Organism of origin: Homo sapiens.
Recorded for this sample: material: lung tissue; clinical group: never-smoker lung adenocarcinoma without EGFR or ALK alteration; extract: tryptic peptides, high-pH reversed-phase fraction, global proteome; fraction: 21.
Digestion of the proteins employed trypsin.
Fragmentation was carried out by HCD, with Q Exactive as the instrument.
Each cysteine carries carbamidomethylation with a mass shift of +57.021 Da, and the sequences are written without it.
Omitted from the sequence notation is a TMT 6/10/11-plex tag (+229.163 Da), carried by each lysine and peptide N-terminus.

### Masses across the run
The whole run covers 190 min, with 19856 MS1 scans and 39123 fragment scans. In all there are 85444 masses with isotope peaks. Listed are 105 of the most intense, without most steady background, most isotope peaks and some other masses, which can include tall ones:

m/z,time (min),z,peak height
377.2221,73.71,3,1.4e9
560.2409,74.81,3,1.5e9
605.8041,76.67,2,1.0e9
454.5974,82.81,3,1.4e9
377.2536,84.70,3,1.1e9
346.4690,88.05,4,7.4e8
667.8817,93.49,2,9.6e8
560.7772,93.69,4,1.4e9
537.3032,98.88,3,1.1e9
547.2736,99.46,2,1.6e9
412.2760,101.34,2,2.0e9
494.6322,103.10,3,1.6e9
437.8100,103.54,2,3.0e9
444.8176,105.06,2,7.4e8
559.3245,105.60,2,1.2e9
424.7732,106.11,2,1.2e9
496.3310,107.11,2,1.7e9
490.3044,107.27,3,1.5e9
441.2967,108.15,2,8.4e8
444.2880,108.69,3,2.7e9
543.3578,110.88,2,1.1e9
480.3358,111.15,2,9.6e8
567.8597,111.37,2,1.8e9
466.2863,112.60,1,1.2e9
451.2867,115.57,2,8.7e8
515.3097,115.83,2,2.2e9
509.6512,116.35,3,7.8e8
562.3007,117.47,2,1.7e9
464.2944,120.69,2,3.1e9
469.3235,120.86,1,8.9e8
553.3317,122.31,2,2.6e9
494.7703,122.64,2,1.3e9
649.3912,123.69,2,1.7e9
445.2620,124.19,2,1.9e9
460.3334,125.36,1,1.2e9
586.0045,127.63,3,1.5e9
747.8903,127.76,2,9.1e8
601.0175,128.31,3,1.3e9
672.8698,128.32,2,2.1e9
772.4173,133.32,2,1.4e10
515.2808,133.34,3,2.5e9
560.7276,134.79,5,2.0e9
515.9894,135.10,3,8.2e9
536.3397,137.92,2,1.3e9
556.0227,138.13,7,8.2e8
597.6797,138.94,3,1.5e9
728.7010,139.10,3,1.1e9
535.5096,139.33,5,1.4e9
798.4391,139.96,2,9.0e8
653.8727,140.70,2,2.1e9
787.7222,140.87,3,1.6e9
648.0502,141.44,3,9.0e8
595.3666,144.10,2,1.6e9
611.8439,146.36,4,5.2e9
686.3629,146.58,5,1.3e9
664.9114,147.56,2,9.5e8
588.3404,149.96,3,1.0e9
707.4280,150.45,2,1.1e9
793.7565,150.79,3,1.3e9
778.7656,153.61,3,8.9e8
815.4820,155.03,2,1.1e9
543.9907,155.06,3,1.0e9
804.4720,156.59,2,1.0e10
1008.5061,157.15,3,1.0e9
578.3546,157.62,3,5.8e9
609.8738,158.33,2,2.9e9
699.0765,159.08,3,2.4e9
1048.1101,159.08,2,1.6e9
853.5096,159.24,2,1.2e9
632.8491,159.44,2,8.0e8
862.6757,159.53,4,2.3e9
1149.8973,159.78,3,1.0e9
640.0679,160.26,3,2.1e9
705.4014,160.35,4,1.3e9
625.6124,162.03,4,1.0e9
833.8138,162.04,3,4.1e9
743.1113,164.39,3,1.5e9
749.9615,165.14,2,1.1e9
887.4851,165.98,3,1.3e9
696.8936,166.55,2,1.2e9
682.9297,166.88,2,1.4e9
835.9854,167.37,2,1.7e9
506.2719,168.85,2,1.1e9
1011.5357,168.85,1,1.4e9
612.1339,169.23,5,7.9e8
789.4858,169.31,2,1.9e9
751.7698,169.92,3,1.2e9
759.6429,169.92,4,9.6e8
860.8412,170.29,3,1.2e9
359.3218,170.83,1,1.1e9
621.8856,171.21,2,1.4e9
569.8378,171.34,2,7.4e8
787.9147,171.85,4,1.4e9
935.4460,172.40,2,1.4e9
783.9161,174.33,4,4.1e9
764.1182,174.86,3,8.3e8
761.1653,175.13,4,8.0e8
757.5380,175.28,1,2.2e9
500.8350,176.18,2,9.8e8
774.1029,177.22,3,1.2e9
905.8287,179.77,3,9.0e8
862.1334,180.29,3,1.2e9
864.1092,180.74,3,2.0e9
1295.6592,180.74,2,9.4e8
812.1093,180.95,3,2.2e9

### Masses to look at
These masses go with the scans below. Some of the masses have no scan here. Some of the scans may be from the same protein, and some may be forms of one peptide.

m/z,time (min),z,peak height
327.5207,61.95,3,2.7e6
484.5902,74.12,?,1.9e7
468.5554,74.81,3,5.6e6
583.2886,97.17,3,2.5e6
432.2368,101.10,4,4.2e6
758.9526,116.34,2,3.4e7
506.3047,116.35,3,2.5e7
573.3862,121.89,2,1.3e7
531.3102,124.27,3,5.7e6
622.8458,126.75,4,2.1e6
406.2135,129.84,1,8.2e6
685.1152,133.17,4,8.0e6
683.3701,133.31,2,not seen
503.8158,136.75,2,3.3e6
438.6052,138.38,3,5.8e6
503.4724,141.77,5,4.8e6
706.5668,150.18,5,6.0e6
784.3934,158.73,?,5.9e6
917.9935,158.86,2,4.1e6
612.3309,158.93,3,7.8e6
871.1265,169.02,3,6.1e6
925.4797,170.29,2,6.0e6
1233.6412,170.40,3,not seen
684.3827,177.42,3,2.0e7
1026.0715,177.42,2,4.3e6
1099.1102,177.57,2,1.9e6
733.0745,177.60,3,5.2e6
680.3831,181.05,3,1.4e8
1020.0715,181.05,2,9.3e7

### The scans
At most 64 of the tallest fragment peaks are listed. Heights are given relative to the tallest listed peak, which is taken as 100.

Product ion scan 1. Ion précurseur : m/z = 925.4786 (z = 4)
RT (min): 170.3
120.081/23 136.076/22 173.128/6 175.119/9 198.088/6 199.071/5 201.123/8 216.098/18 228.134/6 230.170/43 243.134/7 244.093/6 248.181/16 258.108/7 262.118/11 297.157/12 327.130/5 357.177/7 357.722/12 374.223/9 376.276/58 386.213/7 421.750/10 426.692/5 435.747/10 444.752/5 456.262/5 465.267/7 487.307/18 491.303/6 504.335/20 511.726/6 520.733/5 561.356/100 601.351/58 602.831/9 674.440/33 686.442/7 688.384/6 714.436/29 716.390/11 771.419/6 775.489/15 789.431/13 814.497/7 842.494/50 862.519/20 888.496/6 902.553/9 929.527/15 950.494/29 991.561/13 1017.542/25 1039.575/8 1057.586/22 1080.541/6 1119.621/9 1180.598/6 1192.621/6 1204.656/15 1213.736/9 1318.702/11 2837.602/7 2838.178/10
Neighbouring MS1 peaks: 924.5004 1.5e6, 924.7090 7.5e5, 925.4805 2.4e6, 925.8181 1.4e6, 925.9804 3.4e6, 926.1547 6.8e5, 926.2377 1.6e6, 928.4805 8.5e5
First choice: SGLNLQSQFNLENVTVFN[+0.9840]TNEQESTLGQK
Reliability: long shot
Also possible: SGLNLQSQFNLEN[+0.9840]VTVFNTNEQESTLGQK (long shot); SGLNLQSQFNLENVTVFNTN[+0.9840]EQESTLGQK (long shot); SGLNLQSQFNLENVTVFNTNEQESTLGQK isolated at M+1 (long shot)
From: THO complex subunit 1 (THOC1, Q96FV9)
Interpreted peaks (first sequence): imm F = 120.081 | internal-VT-CO = 173.128 | internal-QS-H2O = 198.088 | internal-VT = 201.123 | internal-QS = 216.098 | internal-LN = 228.134 | tag ion = 230.170 | internal-LE = 243.134 | internal-EN = 244.093 | internal-EQ = 258.108 | internal-FN = 262.118 | internal-NLE = 357.177 | b2 = 374.223 | y1 = 376.276 | b3 = 487.307 | y2 = 504.335 | y3 = 561.356 | b4 = 601.351 | y4 = 674.440 | a5 = 686.442 | b5 = 714.436 | y5 = 775.489 | a6 = 814.497 | b6 = 842.494 | y6 = 862.519 | b7 = 929.527 | y7 = 991.561 | b8-H2O = 1039.575 | b8 = 1057.586 | y8 = 1119.621 | b9 = 1204.656 | b10 = 1318.702

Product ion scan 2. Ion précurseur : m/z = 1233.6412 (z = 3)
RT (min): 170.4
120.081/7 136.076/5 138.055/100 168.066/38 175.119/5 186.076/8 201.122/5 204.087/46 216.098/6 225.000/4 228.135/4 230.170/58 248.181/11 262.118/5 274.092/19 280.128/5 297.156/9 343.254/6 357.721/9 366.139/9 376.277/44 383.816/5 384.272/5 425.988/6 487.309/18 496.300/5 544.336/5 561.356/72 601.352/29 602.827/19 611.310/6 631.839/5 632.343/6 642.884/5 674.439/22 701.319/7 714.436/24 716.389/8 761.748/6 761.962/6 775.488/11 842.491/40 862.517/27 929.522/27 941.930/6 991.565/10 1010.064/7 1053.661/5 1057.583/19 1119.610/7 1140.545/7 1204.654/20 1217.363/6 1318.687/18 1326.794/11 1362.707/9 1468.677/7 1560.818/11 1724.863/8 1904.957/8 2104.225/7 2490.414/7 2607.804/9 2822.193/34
First choice: SGLNLQSQFNLENVTVFNTNEQESTLGQK isolated at M+1
Reliability: very likely
Also possible: n/a
From: THO complex subunit 1 (THOC1, Q96FV9)
Interpreted peaks: imm F = 120.081 | internal-VT = 201.122 | internal-QS = 216.098 | internal-LN = 228.135 | tag ion = 230.170 | internal-FN = 262.118 | y1 = 376.277 | b3 = 487.309 | y3-NH3 = 544.336 | y3 = 561.356 | b4 = 601.352 | y4 = 674.439 | b5 = 714.436 | y5 = 775.488 | b6 = 842.491 | y6 = 862.517 | b7 = 929.522 | y7 = 991.565 | b8 = 1057.583 | y8 = 1119.610 | b9 = 1204.654 | b10 = 1318.687 | y10 = 1362.707 | b12 = 1560.818 | y13 = 1724.863

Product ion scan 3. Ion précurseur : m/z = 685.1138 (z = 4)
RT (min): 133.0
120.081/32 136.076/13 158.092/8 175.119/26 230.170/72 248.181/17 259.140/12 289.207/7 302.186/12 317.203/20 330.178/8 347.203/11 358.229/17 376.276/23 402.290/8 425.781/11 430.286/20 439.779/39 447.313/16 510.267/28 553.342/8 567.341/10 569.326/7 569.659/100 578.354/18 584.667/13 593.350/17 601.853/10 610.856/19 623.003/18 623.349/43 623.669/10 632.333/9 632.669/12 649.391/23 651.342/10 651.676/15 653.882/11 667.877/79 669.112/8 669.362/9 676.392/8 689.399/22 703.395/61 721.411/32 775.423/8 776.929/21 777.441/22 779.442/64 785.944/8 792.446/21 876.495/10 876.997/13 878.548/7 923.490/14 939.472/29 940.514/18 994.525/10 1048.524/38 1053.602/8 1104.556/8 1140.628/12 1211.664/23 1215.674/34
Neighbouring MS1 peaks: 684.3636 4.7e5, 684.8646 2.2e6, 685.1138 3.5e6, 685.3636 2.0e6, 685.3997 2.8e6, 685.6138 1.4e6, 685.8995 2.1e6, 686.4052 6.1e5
First choice: QYKPSASNAFM[+15.9949]VCGVLYATR
Reliability: near certain
Also possible: n/a
From: Olfactomedin-4 (OLFM4, Q6UX06)
Interpreted peaks: imm F = 120.081 | imm Y = 136.076 | y1-NH3 = 158.092 | y1 = 175.119 | tag ion = 230.170 | y2-NH3 = 259.140 | y3-NH3 = 330.178 | y3 = 347.203 | b1 = 358.229 | b3++ = 439.779 | y4 = 510.267 | b6++ = 567.341 | b7-H2O++ = 601.853 | b7++ = 610.856 | y5 = 623.349 | b8++ = 667.877 | prec-CH4SO++++ = 669.112 | prec-CH4SO++++ M+1 = 669.362 | b9++ = 703.395 | b10++ = 776.929 | y7 = 779.442 | b3 = 878.548 | y8 = 939.472

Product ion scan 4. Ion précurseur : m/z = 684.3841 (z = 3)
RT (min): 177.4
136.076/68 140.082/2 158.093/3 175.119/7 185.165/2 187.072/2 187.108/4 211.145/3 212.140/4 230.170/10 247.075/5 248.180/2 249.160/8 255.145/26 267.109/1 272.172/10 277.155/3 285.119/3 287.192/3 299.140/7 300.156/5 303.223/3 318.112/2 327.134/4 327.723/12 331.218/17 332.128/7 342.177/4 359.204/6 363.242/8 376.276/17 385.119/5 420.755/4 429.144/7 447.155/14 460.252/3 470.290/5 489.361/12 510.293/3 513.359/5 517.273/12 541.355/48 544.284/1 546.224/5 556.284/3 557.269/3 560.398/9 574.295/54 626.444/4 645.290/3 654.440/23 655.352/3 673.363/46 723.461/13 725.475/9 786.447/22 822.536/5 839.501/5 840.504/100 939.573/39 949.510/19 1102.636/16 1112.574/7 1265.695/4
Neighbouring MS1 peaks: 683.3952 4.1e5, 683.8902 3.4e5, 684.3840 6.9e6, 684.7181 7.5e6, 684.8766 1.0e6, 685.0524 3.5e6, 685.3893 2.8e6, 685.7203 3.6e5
First choice: TPLIADVYYIVGGTSPR
Reliability: near certain
Also possible: n/a
From: N-acylethanolamine-hydrolyzing acid amidase (NAAA, Q02083)
Interpreted peaks: imm Y = 136.076 | y1-NH3 = 158.093 | y1 = 175.119 | internal-AD = 187.072 | internal-PL = 211.145 | tag ion = 230.170 | internal-YI-CO = 249.160 | y2-NH3 = 255.145 | y2 = 272.172 | internal-YI = 277.155 | internal-YY-CO = 299.140 | internal-IAD = 300.156 | a1 = 303.223 | internal-YY = 327.134 | b1 = 331.218 | y3-NH3 = 342.177 | y3 = 359.204 | y4 = 460.252 | internal-PLIAD = 510.293 | a3 = 513.359 | y5 = 517.273 | b3 = 541.355 | y6-H2O = 556.284 | y6-NH3 = 557.269 | y6 = 574.295 | a4 = 626.444 | b4 = 654.440 | y7-H2O = 655.352 | y7 = 673.363 | b5 = 725.475 | y8 = 786.447 | b6 = 840.504 | b7 = 939.573 | y9 = 949.510 | b8 = 1102.636 | y10 = 1112.574 | b9 = 1265.695

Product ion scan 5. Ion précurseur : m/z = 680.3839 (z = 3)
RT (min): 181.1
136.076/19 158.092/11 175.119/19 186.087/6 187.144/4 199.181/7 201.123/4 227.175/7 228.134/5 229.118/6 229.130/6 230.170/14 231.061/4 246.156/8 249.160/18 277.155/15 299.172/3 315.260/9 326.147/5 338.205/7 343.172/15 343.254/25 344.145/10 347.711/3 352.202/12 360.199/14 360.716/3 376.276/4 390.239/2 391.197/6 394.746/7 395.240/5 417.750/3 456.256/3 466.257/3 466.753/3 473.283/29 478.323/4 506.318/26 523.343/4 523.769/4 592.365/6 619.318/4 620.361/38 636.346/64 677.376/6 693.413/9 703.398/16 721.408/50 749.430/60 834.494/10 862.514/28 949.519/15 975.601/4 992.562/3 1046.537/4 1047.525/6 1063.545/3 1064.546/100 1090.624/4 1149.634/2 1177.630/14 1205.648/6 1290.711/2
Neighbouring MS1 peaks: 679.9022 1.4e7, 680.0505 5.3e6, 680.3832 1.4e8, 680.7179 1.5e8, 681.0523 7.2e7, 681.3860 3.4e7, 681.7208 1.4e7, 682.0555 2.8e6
First choice: LYNTLDDLLLYINAR
Reliability: near certain
Also possible: n/a
From: Olfactomedin-4 (OLFM4, Q6UX06)
Interpreted peaks: imm Y = 136.076 | y1-NH3 = 158.092 | y1 = 175.119 | internal-NA = 186.087 | internal-LL-CO = 199.181 | internal-LD-CO = 201.123 | internal-LL = 227.175 | internal-IN = 228.134 | internal-LD = 229.118 | y2-NH3 = 229.130 | tag ion = 230.170 | internal-DD = 231.061 | y2 = 246.156 | internal-LY-CO = 249.160 | internal-LY = 277.155 | internal-INA = 299.172 | a1 = 315.260 | y3-NH3 = 343.172 | b1 = 343.254 | internal-LDD = 344.145 | y3 = 360.199 | internal-LLY = 390.239 | internal-YIN = 391.197 | y4-NH3 = 456.256 | y4 = 473.283 | a2 = 478.323 | b2 = 506.318 | a3 = 592.365 | y5-NH3 = 619.318 | b3 = 620.361 | y5 = 636.346 | a4 = 693.413 | b4-H2O = 703.398 | b4 = 721.408 | y6 = 749.430 | b5 = 834.494 | y7 = 862.514 | b6 = 949.519 | y8 = 975.601 | b7-H2O = 1046.537 | b7-NH3 = 1047.525 | b7 = 1064.546 | y9 = 1090.624 | a8 = 1149.634 | b8 = 1177.630 | y10 = 1205.648 | b9 = 1290.711

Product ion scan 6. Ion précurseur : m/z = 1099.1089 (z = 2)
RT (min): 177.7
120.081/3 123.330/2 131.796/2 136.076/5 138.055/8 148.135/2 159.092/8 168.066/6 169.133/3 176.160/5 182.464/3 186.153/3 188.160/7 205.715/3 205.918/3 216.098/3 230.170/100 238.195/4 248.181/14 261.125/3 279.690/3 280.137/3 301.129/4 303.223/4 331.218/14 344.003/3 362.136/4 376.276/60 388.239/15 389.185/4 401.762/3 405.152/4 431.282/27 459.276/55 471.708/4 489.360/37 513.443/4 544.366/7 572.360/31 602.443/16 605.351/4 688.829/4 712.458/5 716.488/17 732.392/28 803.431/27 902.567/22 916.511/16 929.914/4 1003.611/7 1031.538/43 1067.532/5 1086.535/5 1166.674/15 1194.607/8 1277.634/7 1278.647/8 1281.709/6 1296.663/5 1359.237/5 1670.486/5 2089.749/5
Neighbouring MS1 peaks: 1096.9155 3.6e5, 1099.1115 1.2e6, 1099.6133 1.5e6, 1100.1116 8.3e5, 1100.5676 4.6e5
First choice: TGAICAIDYTWNLLK
Reliability: near certain
Also possible: n/a
From: Tyrosine-protein phosphatase non-receptor type 12 (PTPN12, Q05209)
Interpreted peaks: imm Y = 136.076 | imm W = 159.092 | tag ion = 230.170 | internal-WN = 301.129 | a1 = 303.223 | b1 = 331.218 | y1 = 376.276 | b2 = 388.239 | a3 = 431.282 | b3 = 459.276 | y2 = 489.360 | a4 = 544.366 | b4 = 572.360 | y3 = 602.443 | y4 = 716.488 | b5 = 732.392 | b6 = 803.431 | y5 = 902.567 | b7 = 916.511 | y6 = 1003.611 | b8 = 1031.538 | y7 = 1166.674 | b9 = 1194.607 | b10-H2O = 1277.634 | b10-H2O M+1 = 1278.647 | y8 = 1281.709

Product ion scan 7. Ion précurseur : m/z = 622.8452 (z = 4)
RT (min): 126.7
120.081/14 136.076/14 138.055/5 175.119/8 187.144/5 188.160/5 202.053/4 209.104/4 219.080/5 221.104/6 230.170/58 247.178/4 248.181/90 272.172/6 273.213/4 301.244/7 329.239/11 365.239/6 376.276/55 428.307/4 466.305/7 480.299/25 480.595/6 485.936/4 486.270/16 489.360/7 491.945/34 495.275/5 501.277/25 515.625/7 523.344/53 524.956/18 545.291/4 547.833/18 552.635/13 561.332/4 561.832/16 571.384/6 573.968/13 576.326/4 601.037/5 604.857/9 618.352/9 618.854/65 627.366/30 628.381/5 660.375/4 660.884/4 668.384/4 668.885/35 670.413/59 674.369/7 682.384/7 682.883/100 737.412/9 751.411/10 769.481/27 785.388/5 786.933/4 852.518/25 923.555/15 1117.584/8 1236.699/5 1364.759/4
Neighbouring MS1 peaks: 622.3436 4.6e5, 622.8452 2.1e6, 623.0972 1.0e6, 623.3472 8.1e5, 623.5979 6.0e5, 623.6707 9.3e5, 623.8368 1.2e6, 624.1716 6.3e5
First choice: MVASKM[+15.9949]ELHALSTGREPR isolated at M+1
Reliability: long shot
Also possible: M[+15.9949]VASKMELHALSTGREPR isolated at M+1 (long shot)
From: Proteasome subunit beta type-10 (PSMB10, P40306), if the peptide is right
Interpreted peaks (first sequence): y1 = 175.119 | tag ion = 230.170 | y2 = 272.172 | b9+++ = 501.277 | b10+++ = 524.956 | b6++ = 561.832 | b4 = 618.352 | y11++ = 618.854 | b8-NH3++ = 674.369 | b8++ = 682.883 | b9++ = 751.411 | y7-NH3 = 785.388 | b10++ = 786.933 | y11 = 1236.699 | b8 = 1364.759

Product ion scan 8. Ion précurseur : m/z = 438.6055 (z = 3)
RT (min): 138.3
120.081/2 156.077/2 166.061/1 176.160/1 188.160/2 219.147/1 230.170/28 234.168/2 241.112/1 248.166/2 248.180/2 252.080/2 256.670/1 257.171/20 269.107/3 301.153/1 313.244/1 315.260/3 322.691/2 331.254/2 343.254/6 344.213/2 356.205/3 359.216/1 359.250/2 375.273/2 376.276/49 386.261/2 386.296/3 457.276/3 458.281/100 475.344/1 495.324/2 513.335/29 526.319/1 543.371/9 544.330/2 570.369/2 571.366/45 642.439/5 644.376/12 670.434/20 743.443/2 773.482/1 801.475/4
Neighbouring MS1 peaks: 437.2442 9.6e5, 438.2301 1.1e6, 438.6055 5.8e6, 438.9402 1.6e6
First choice: LDIVMHK
Reliability: near certain
Also possible: n/a
From: Olfactomedin-4 (OLFM4, Q6UX06)
Interpreted peaks: tag ion = 230.170 | internal-MH-CO = 241.112 | y2++ = 257.171 | internal-MH = 269.107 | a1 = 315.260 | y3++ = 322.691 | b1 = 343.254 | y1-NH3 = 359.250 | y1 = 376.276 | b2 = 458.281 | y2-H2O = 495.324 | y2 = 513.335 | a3 = 543.371 | b3 = 571.366 | a4 = 642.439 | y3 = 644.376 | b4 = 670.434 | y4 = 743.443 | a5 = 773.482 | b5 = 801.475

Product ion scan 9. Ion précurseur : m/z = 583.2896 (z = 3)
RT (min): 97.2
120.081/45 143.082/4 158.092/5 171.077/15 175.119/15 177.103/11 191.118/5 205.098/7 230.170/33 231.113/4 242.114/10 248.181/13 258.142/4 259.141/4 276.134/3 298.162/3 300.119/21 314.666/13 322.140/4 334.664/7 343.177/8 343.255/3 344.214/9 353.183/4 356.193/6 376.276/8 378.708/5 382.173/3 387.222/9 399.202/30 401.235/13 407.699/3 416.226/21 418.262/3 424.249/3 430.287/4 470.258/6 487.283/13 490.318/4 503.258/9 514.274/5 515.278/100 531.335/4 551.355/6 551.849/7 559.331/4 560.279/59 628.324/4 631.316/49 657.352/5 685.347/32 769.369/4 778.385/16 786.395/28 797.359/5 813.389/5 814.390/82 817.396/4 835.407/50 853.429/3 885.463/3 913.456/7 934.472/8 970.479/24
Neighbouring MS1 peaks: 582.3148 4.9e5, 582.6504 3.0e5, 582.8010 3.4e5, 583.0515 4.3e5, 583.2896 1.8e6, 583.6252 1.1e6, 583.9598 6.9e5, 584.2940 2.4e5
First choice: NGNP[+15.9949]GEVGFAGSP[+15.9949]GAR
Reliability: likely
Also possible: n/a
From: Collagen alpha-2(V) chain (COL5A2, P05997), if the peptide is right
Interpreted peaks: imm F = 120.081 | internal-P[+15.9949]G-CO = 143.082 | y1-NH3 = 158.092 | internal-P[+15.9949]G = 171.077 | y1 = 175.119 | internal-GF-CO = 177.103 | internal-GF = 205.098 | tag ion = 230.170 | internal-P[+15.9949]GA = 242.114 | internal-GFA = 276.134 | internal-P[+15.9949]GE = 300.119 | b1 = 344.214 | y4-NH3 = 399.202 | b2 = 401.235 | y4 = 416.226 | a3 = 487.283 | y5 = 503.258 | b3 = 515.278 | y6 = 560.279 | b4 = 628.324 | y7 = 631.316 | a5 = 657.352 | b5 = 685.347 | y8 = 778.385 | a6 = 786.395 | b6-NH3 = 797.359 | b6 = 814.390 | y9-H2O = 817.396 | y9 = 835.407 | a7 = 885.463 | b7 = 913.456 | y10 = 934.472 | b8 = 970.479

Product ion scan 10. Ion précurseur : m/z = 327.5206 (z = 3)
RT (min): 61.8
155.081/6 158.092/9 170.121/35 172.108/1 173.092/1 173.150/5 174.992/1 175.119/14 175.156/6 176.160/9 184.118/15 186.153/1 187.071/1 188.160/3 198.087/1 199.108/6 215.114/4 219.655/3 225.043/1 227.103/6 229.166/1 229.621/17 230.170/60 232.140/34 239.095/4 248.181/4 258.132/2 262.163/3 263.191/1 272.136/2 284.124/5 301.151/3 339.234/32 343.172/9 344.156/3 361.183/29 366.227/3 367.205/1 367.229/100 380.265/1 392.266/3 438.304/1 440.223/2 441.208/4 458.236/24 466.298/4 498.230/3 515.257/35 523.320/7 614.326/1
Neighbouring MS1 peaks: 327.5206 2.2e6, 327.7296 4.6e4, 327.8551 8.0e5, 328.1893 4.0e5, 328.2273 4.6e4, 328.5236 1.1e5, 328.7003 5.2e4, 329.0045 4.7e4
First choice: HVGPEGR
Reliability: near certain
Also possible: n/a
From: TBC1 domain family member 17 (TBC1D17, Q9HA65)
Interpreted peaks: internal-GP = 155.081 | y1-NH3 = 158.092 | y1 = 175.119 | b1++ = 184.118 | internal-EG = 187.071 | internal-PE-CO = 199.108 | y2-NH3 = 215.114 | internal-PE = 227.103 | y4++ = 229.621 | tag ion = 230.170 | y2 = 232.140 | y5++ = 258.132 | b3++ = 262.163 | internal-GPE = 284.124 | a1 = 339.234 | y3-H2O = 343.172 | y3-NH3 = 344.156 | y3 = 361.183 | b1 = 367.229 | a2 = 438.304 | y4-H2O = 440.223 | y4-NH3 = 441.208 | y4 = 458.236 | b2 = 466.298 | y5-NH3 = 498.230 | y5 = 515.257 | b3 = 523.320 | y6 = 614.326

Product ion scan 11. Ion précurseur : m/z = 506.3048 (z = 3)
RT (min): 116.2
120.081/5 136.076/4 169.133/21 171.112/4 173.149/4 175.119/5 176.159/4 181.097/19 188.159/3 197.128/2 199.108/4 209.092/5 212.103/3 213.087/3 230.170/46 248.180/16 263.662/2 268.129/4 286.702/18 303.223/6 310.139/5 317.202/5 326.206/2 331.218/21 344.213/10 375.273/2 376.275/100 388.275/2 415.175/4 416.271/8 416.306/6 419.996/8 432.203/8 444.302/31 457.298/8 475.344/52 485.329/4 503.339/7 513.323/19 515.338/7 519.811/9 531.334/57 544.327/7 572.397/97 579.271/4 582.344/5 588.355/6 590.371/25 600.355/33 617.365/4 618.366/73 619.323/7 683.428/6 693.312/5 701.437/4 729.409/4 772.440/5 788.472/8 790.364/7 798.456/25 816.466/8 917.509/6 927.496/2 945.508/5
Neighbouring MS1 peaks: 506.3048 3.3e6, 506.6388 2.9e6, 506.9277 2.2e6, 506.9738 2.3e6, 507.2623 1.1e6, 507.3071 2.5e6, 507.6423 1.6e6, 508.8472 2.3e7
First choice: TLSSPTEPVK
Reliability: near certain
Also possible: n/a
From: Proteasome subunit beta type-10 (PSMB10, P40306)
Interpreted peaks: internal-PV-CO = 169.133 | internal-PT-CO = 171.112 | internal-PT-H2O = 181.097 | internal-PV = 197.128 | internal-PT = 199.108 | tag ion = 230.170 | y3++ = 286.702 | a1 = 303.223 | b1 = 331.218 | y1 = 376.275 | a2 = 416.306 | b2 = 444.302 | y2 = 475.344 | a3 = 503.339 | b3-H2O = 513.323 | b3 = 531.334 | y3 = 572.397 | a4 = 590.371 | b4-H2O = 600.355 | b4 = 618.366 | y4-H2O = 683.428 | y4 = 701.437 | a6 = 788.472 | b6-H2O = 798.456 | b6 = 816.466 | a7 = 917.509 | b7-H2O = 927.496 | b7 = 945.508

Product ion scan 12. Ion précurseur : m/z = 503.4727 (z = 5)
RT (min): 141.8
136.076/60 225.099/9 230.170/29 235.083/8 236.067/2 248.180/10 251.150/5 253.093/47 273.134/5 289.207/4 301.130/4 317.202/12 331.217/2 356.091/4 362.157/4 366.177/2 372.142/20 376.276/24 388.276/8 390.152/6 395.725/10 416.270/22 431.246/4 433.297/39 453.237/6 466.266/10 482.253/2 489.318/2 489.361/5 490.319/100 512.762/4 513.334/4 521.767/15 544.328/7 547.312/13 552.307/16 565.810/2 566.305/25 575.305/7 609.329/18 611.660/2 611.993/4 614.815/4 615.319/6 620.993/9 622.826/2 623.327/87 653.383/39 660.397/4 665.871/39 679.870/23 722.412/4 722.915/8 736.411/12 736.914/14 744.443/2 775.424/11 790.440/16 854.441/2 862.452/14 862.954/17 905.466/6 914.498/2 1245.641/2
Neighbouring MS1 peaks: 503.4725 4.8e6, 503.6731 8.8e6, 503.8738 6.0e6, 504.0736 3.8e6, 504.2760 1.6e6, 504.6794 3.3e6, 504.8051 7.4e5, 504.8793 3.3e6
First choice: SVMLDRAENLLHDHYGGK
Reliability: near certain
Also possible: n/a
From: GDP-fucose protein O-fucosyltransferase 2 (POFUT2, Q9Y2G5)
Interpreted peaks: imm Y = 136.076 | internal-HD-CO = 225.099 | tag ion = 230.170 | internal-LH = 251.150 | internal-HD = 253.093 | internal-HY-CO = 273.134 | a1 = 289.207 | internal-HY = 301.130 | b1 = 317.202 | internal-LHD = 366.177 | y1 = 376.276 | a2 = 388.276 | internal-HDH = 390.152 | y5++ = 395.725 | b2 = 416.270 | y2 = 433.297 | y6++ = 453.237 | b6++ = 466.266 | y3 = 490.319 | y7-H2O++ = 512.762 | y7++ = 521.767 | b3 = 547.312 | b8++ = 566.305 | b13+++ = 575.305 | b9-NH3++ = 614.815 | b9-NH3++ M+1 = 615.319 | b14+++ = 620.993 | b9++ = 623.327 | y4 = 653.383 | b4 = 660.397 | b10++ = 679.870 | b11++ = 736.411 | b11++ M+1 = 736.914 | b5 = 775.424 | y5 = 790.440 | b13++ = 862.452 | b13++ M+1 = 862.954 | y6 = 905.466 | b6-NH3 = 914.498 | b9 = 1245.641

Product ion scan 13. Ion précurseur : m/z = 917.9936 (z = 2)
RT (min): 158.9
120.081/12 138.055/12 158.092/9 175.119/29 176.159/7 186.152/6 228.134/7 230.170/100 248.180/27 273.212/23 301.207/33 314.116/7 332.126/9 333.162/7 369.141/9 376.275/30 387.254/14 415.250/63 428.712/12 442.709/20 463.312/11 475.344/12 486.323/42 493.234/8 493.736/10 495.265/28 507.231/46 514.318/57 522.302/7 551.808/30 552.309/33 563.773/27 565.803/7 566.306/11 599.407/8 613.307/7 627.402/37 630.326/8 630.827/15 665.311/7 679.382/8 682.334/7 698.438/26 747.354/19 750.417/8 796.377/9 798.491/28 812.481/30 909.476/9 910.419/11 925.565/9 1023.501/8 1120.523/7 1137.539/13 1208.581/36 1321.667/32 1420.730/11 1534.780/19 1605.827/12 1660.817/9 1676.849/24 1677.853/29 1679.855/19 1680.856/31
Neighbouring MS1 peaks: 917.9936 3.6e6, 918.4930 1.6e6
First choice: ANVIANINNCLSFR
Reliability: near certain
Also possible: n/a
From: Tumor necrosis factor alpha-induced protein 2 (TNFAIP2, Q03169)
Interpreted peaks: imm F = 120.081 | y1-NH3 = 158.092 | y1 = 175.119 | internal-NI = 228.134 | tag ion = 230.170 | a1 = 273.212 | b1 = 301.207 | a2 = 387.254 | b2 = 415.250 | a3 = 486.323 | b3 = 514.318 | y4 = 522.302 | a4 = 599.407 | b4 = 627.402 | y5-NH3 = 665.311 | y5 = 682.334 | b5 = 698.438 | y6 = 796.377 | b6 = 812.481 | prec-NH3++ = 909.476 | y7 = 910.419 | b7 = 925.565 | y8 = 1023.501 | y9-NH3 = 1120.523 | y9 = 1137.539 | y10 = 1208.581 | y11 = 1321.667 | y12 = 1420.730 | y13 = 1534.780

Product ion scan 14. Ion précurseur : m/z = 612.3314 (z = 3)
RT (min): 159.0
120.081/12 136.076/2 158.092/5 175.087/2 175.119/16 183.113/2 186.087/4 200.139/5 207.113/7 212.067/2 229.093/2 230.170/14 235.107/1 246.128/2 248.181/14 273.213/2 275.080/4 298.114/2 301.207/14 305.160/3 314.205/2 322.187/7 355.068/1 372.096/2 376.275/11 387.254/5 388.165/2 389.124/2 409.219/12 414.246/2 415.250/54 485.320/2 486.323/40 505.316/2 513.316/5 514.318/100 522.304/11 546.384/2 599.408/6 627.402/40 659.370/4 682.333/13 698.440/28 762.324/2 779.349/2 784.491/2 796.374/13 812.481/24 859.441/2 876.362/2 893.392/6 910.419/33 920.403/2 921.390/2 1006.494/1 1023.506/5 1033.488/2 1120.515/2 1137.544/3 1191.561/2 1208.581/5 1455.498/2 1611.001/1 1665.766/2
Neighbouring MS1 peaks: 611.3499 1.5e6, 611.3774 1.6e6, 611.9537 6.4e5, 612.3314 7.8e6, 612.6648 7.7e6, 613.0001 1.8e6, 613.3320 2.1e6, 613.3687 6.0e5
The same neutral mass as scan 13, in a different charge state and at about the same time. The peaks in common include scan 13's y1, y4, y5, y6, y7, y8, y9 and y10.
First choice: ANVIANINNCLSFR
Reliability: near certain
Also possible: n/a
From: Tumor necrosis factor alpha-induced protein 2 (TNFAIP2, Q03169)
Interpreted peaks: imm F = 120.081 | y1-NH3 = 158.092 | y1 = 175.119 | internal-AN = 186.087 | internal-SF-CO = 207.113 | internal-NN = 229.093 | tag ion = 230.170 | internal-SF = 235.107 | a1 = 273.213 | internal-NC = 275.080 | b1 = 301.207 | y2-NH3 = 305.160 | y2 = 322.187 | a2 = 387.254 | internal-NCL = 388.165 | internal-NNC = 389.124 | y3 = 409.219 | b2 = 415.250 | a3 = 486.323 | b3 = 514.318 | y4 = 522.304 | a4 = 599.408 | b4 = 627.402 | y5 = 682.333 | b5 = 698.440 | y6-NH3 = 779.349 | a6 = 784.491 | y6 = 796.374 | b6 = 812.481 | y7-NH3 = 893.392 | y7 = 910.419 | y8 = 1023.506 | y9-NH3 = 1120.515 | y9 = 1137.544 | y10-NH3 = 1191.561 | y10 = 1208.581

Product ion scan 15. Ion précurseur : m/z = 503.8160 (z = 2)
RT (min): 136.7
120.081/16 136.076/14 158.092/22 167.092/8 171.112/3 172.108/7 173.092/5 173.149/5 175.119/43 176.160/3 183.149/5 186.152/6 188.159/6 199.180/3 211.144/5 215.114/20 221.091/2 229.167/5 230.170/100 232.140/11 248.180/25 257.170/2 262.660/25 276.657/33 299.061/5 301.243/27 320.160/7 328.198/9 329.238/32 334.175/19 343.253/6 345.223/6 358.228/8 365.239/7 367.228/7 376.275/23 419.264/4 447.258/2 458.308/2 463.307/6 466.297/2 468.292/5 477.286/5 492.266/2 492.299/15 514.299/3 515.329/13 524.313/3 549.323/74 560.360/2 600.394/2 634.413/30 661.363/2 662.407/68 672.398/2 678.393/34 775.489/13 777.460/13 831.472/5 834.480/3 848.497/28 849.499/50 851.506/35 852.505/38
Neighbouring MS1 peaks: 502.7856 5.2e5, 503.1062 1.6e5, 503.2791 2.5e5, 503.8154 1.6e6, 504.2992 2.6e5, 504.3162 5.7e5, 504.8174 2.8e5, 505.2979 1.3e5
First choice: VYGLIGR
Reliability: near certain
Also possible: n/a
From: Misshapen-like kinase 1 (MINK1, Q8N4C8)
Interpreted peaks: imm Y = 136.076 | y1-NH3 = 158.092 | internal-GL = 171.112 | y1 = 175.119 | y2-NH3 = 215.114 | internal-YG = 221.091 | tag ion = 230.170 | y2 = 232.140 | a1 = 301.243 | y3-NH3 = 328.198 | b1 = 329.238 | internal-YGL = 334.175 | y3 = 345.223 | internal-YGLI = 447.258 | y4 = 458.308 | b2 = 492.299 | y5 = 515.329 | b3 = 549.323 | a4 = 634.413 | y6-NH3 = 661.363 | b4 = 662.407 | y6 = 678.393 | b5 = 775.489

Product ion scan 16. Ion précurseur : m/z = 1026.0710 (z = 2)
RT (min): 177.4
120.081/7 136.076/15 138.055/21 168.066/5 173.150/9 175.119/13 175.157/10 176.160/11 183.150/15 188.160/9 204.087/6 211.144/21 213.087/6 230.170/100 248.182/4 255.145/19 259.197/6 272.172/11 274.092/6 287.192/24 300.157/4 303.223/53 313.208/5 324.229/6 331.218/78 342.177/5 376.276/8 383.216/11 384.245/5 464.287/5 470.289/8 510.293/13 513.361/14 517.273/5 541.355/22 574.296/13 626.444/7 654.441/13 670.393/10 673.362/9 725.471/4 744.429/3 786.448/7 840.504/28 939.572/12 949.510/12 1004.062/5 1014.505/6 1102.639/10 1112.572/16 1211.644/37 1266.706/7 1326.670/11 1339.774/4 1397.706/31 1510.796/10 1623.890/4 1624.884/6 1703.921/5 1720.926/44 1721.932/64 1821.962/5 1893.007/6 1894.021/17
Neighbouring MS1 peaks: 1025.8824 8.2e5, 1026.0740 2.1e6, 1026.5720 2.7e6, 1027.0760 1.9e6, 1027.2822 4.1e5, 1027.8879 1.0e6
The same neutral mass as scan 4, in a different charge state and at about the same time. Shared peaks include that scan's y1, y2, y5, y6, y7, y8, y9 and y10.
First choice: TPLIADVYYIVGGTSPR
Reliability: near certain
Also possible: n/a
From: N-acylethanolamine-hydrolyzing acid amidase (NAAA, Q02083)
Interpreted peaks: imm Y = 136.076 | y1 = 175.119 | internal-PL-CO = 183.150 | internal-PL = 211.144 | tag ion = 230.170 | y2-NH3 = 255.145 | y2 = 272.172 | internal-IAD = 300.157 | a1 = 303.223 | internal-PLI = 324.229 | b1 = 331.218 | y3-NH3 = 342.177 | internal-PLIAD = 510.293 | a3 = 513.361 | y5 = 517.273 | b3 = 541.355 | y6 = 574.296 | a4 = 626.444 | b4 = 654.441 | y7 = 673.362 | b5 = 725.471 | y8 = 786.448 | b6 = 840.504 | b7 = 939.572 | y9 = 949.510 | b8 = 1102.639 | y10 = 1112.572 | y11 = 1211.644 | y12 = 1326.670 | y13 = 1397.706 | y14 = 1510.796 | y15 = 1623.890 | y15 M+1 = 1624.884 | y16 = 1720.926 | y16 M+1 = 1721.932

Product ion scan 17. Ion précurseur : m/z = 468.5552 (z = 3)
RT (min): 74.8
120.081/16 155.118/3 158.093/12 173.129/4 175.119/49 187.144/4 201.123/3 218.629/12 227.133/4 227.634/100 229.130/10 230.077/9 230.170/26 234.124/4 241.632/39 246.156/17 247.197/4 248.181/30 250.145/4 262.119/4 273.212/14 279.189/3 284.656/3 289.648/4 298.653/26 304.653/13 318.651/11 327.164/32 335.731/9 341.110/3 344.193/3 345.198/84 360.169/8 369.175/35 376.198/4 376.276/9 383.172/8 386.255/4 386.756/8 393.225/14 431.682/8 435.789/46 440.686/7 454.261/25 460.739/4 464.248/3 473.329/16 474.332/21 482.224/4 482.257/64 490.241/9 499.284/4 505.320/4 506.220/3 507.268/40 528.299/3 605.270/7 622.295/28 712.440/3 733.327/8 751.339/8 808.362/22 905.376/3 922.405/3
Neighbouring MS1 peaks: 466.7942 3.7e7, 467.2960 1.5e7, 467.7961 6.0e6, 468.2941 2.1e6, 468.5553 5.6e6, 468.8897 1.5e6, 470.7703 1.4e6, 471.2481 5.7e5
First choice: DHNGEDNFAR
Reliability: near certain
Also possible: n/a
From: Tyrosine-protein phosphatase non-receptor type 12 (PTPN12, Q05209)
Interpreted peaks: imm F = 120.081 | y1-NH3 = 158.093 | y1 = 175.119 | y2-NH3 = 229.130 | internal-DN = 230.077 | tag ion = 230.170 | internal-NF-CO = 234.124 | b2++ = 241.632 | y2 = 246.156 | internal-NF = 262.119 | b3-H2O++ = 289.648 | b3++ = 298.653 | b4-NH3++ = 318.651 | b4++ = 327.164 | b1 = 345.198 | y3-NH3 = 376.198 | b5-NH3++ = 383.172 | y3 = 393.225 | b6-NH3++ = 440.686 | a2 = 454.261 | b2-H2O = 464.248 | b2 = 482.257 | y4-NH3 = 490.241 | b7++ = 506.220 | y4 = 507.268 | y5-NH3 = 605.270 | y5 = 622.295 | y6-H2O = 733.327 | y6 = 751.339 | y7 = 808.362 | y8-NH3 = 905.376 | y8 = 922.405

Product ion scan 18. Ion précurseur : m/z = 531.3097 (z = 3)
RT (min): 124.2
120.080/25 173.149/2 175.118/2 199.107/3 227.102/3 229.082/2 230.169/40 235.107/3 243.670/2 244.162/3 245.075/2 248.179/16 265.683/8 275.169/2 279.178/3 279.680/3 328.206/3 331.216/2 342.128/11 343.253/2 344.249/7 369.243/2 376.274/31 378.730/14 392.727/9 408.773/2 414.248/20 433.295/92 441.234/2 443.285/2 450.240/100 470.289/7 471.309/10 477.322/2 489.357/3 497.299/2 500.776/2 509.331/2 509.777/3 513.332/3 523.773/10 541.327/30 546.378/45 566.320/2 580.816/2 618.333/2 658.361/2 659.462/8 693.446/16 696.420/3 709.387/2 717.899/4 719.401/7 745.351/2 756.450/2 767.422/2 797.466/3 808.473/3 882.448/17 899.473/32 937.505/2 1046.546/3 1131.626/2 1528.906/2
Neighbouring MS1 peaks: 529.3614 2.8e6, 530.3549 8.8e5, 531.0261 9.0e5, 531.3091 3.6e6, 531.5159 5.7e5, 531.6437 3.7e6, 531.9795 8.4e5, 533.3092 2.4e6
First choice: RTAPEDFLGK
Reliability: near certain
Also possible: n/a
From: THO complex subunit 1 (THOC1, Q96FV9)
Interpreted peaks: imm F = 120.080 | internal-PE-CO = 199.107 | internal-PE = 227.102 | tag ion = 230.169 | b2++ = 244.162 | internal-ED = 245.075 | b3++ = 279.680 | b4++ = 328.206 | internal-PED = 342.128 | y1 = 376.274 | b5++ = 392.727 | y2 = 433.295 | b6-H2O++ = 441.234 | b6++ = 450.240 | b2-NH3 = 470.289 | b7++ = 523.773 | b3-NH3 = 541.327 | y3 = 546.378 | y4 = 693.446 | b5-NH3 = 767.422 | y5 = 808.473 | b6-NH3 = 882.448 | b6 = 899.473 | y6 = 937.505 | b7 = 1046.546
Probable second peptide in the scan: LGAPQTHLGLK, 3+, precursor 531.67. Ions: b3 = 471.309 | y2 = 489.357 | y4 = 659.462 | b5 = 696.420 | b6 = 797.466

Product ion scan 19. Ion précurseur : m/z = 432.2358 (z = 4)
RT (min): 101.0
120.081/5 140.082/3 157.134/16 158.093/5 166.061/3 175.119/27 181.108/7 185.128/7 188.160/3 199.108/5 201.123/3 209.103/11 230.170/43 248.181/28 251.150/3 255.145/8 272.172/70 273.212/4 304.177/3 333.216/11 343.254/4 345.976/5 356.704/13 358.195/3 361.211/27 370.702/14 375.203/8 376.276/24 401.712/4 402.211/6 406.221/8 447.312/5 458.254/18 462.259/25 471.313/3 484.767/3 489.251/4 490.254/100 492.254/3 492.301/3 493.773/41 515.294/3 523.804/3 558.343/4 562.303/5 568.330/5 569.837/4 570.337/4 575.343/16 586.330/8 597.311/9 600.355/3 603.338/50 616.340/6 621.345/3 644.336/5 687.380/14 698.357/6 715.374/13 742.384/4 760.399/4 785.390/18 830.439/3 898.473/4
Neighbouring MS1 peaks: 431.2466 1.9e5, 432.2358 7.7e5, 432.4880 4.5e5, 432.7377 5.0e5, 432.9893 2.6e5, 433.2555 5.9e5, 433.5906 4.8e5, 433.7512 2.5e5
First choice: MELHALSTGREPR
Reliability: near certain
Also possible: n/a
From: Proteasome subunit beta type-10 (PSMB10, P40306)
Interpreted peaks: internal-AL-CO = 157.134 | y1-NH3 = 158.093 | y1 = 175.119 | internal-HA-CO = 181.108 | internal-AL = 185.128 | internal-LS = 201.123 | internal-HA = 209.103 | tag ion = 230.170 | internal-LH = 251.150 | y2-NH3 = 255.145 | y2 = 272.172 | a1 = 333.216 | y6++ = 358.195 | b1 = 361.211 | b4++ = 370.702 | y10+++ = 375.203 | y7++ = 401.712 | internal-STGR = 402.211 | b5++ = 406.221 | y8++ = 458.254 | a2 = 462.259 | y9-H2O++ = 484.767 | b2 = 490.254 | y9++ = 493.773 | y10++ = 562.303 | a3 = 575.343 | y5-NH3 = 597.311 | b3 = 603.338 | y6-NH3 = 698.357 | y7-NH3 = 785.390 | y8-NH3 = 898.473

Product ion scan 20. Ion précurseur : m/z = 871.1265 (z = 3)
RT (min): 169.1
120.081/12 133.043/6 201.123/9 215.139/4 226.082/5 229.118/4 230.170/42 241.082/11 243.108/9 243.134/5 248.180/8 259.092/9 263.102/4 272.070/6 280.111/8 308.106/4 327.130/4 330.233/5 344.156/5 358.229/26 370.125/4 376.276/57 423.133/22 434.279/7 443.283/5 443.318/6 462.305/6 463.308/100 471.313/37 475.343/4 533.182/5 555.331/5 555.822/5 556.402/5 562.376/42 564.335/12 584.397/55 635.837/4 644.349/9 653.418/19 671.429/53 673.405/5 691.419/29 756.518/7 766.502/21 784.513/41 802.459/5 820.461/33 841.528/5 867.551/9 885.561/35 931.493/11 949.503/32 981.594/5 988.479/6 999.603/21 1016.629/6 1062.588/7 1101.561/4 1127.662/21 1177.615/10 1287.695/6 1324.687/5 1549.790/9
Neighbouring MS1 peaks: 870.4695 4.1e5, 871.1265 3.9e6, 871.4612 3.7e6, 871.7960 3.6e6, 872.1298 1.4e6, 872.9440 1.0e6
First choice: QLLSLTNQCFDIEEEVSK
Reliability: near certain
Also possible: n/a
From: Serine/threonine-protein kinase TBK1 (TBK1, Q9UHD2)
Interpreted peaks: imm F = 120.081 | imm C(cam) = 133.043 | internal-LS = 201.123 | internal-LT = 215.139 | internal-DI = 229.118 | tag ion = 230.170 | internal-EE-H2O = 241.082 | internal-NQ = 243.108 | internal-IE = 243.134 | internal-EE = 259.092 | internal-FD = 263.102 | internal-CF-CO = 280.111 | internal-CF = 308.106 | a1 = 330.233 | internal-TNQ = 344.156 | b1 = 358.229 | y1 = 376.276 | internal-CFD = 423.133 | a2 = 443.318 | y2 = 463.308 | b2 = 471.313 | a3 = 556.402 | y3 = 562.376 | b3 = 584.397 | b4-H2O = 653.418 | b4 = 671.429 | y4-H2O = 673.405 | y4 = 691.419 | a5 = 756.518 | b5-H2O = 766.502 | b5 = 784.513 | y5 = 820.461 | b6-H2O = 867.551 | b6 = 885.561 | y6-H2O = 931.493 | y6 = 949.503 | b7-H2O = 981.594 | b7 = 999.603 | y7 = 1062.588 | b8 = 1127.662 | y8 = 1177.615 | b9 = 1287.695 | y9 = 1324.687 | b11 = 1549.790

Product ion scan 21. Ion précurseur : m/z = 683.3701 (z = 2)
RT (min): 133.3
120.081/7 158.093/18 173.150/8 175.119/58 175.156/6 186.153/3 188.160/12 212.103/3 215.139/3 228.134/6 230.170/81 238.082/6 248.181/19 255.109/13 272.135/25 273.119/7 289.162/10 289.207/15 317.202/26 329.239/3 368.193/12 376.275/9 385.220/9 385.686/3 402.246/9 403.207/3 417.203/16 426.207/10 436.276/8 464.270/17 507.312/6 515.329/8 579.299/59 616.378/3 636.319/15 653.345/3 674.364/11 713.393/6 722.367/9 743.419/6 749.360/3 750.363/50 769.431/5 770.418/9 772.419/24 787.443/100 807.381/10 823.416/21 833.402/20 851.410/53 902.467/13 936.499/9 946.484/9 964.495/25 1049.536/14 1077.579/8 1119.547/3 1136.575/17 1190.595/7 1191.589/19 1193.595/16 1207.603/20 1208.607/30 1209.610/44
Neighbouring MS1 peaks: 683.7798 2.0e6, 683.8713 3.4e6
First choice: SFDGNTLLNR
Reliability: near certain
Also possible: n/a
From: Tyrosine-protein phosphatase non-receptor type 12 (PTPN12, Q05209)
Interpreted peaks: imm F = 120.081 | y1-NH3 = 158.093 | y1 = 175.119 | internal-TL = 215.139 | internal-LN = 228.134 | tag ion = 230.170 | internal-GNT-H2O = 255.109 | y2-NH3 = 272.135 | internal-GNT = 273.119 | y2 = 289.162 | a1 = 289.207 | b1 = 317.202 | y3-NH3 = 385.220 | y3 = 402.246 | a2 = 436.276 | b2 = 464.270 | y4 = 515.329 | b3 = 579.299 | y5 = 616.378 | b4 = 636.319 | prec-H2O++ = 674.364 | y6-NH3 = 713.393 | a5 = 722.367 | b5 = 750.363 | y7-H2O = 769.431 | y7-NH3 = 770.418 | y7 = 787.443 | a6 = 823.416 | b6-H2O = 833.402 | b6 = 851.410 | y8 = 902.467 | a7 = 936.499 | b7-H2O = 946.484 | b7 = 964.495 | y9 = 1049.536 | b8 = 1077.579

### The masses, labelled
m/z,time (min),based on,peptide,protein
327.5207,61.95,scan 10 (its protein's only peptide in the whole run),HVGPEGR,TBC1D17 (rests on one peptide)
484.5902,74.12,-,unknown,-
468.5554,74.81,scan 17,DHNGEDNFAR,PTPN12
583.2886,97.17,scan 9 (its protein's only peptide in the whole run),NGNP[+15.9949]GEVGFAGSP[+15.9949]GAR (uncertain),"COL5A2, if the peptide is right (rests on one peptide)"
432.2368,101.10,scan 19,MELHALSTGREPR,PSMB10
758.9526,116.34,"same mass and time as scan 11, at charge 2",TLSSPTEPVK,PSMB10
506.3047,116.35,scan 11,TLSSPTEPVK,PSMB10
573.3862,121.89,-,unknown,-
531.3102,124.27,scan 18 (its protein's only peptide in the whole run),RTAPEDFLGK,THOC1 (rests on one peptide)
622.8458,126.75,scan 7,MVASKM[+15.9949]ELHALSTGREPR isolated at M+1 (only a guess),"PSMB10, if the peptide is right"
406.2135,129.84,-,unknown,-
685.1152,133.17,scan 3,QYKPSASNAFM[+15.9949]VCGVLYATR,OLFM4
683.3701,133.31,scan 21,SFDGNTLLNR,PTPN12
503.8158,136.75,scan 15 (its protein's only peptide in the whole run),VYGLIGR,MINK1 (rests on one peptide)
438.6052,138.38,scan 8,LDIVMHK,OLFM4
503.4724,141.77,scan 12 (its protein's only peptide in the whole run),SVMLDRAENLLHDHYGGK,POFUT2 (rests on one peptide)
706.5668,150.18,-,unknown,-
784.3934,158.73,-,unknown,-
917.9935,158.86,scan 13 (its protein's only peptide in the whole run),ANVIANINNCLSFR,TNFAIP2 (rests on one peptide)
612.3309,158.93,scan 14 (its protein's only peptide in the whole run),ANVIANINNCLSFR,TNFAIP2 (rests on one peptide)
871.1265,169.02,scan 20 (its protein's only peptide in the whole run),QLLSLTNQCFDIEEEVSK,TBK1 (rests on one peptide)
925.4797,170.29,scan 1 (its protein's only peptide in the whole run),SGLNLQSQFNLENVTVFN[+0.9840]TNEQESTLGQK (uncertain),THOC1 (rests on one peptide)
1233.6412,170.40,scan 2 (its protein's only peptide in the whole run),SGLNLQSQFNLENVTVFNTNEQESTLGQK isolated at M+1,THOC1 (rests on one peptide)
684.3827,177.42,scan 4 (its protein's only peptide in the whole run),TPLIADVYYIVGGTSPR,NAAA (rests on one peptide)
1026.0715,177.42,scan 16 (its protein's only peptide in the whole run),TPLIADVYYIVGGTSPR,NAAA (rests on one peptide)
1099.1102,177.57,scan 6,TGAICAIDYTWNLLK,PTPN12
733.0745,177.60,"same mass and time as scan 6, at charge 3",TGAICAIDYTWNLLK,PTPN12
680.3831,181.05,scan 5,LYNTLDDLLLYINAR,OLFM4
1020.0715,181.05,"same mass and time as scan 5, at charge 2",LYNTLDDLLLYINAR,OLFM4

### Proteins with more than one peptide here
- Scans 1, 2 and 18: 2 peptides of THO complex subunit 1 (THOC1, Q96FV9). These scans cover residues 173-201 and 416-425 of its 657 residues.
- Scans 3, 5 and 8: 3 peptides of Olfactomedin-4 (OLFM4, Q6UX06). These scans cover residues 305-319, 425-444 and 467-473 of its 510 residues.
- Scans 6, 17 and 21: 3 peptides of Tyrosine-protein phosphatase non-receptor type 12 (PTPN12, Q05209). These scans cover residues 21-30, 238-252 and 449-458 of its 780 residues.
- Scans 11 and 19: 2 peptides of Proteasome subunit beta type-10 (PSMB10, P40306). These scans cover residues 102-114 and 227-236 of its 273 residues. Scan 7 may belong here too.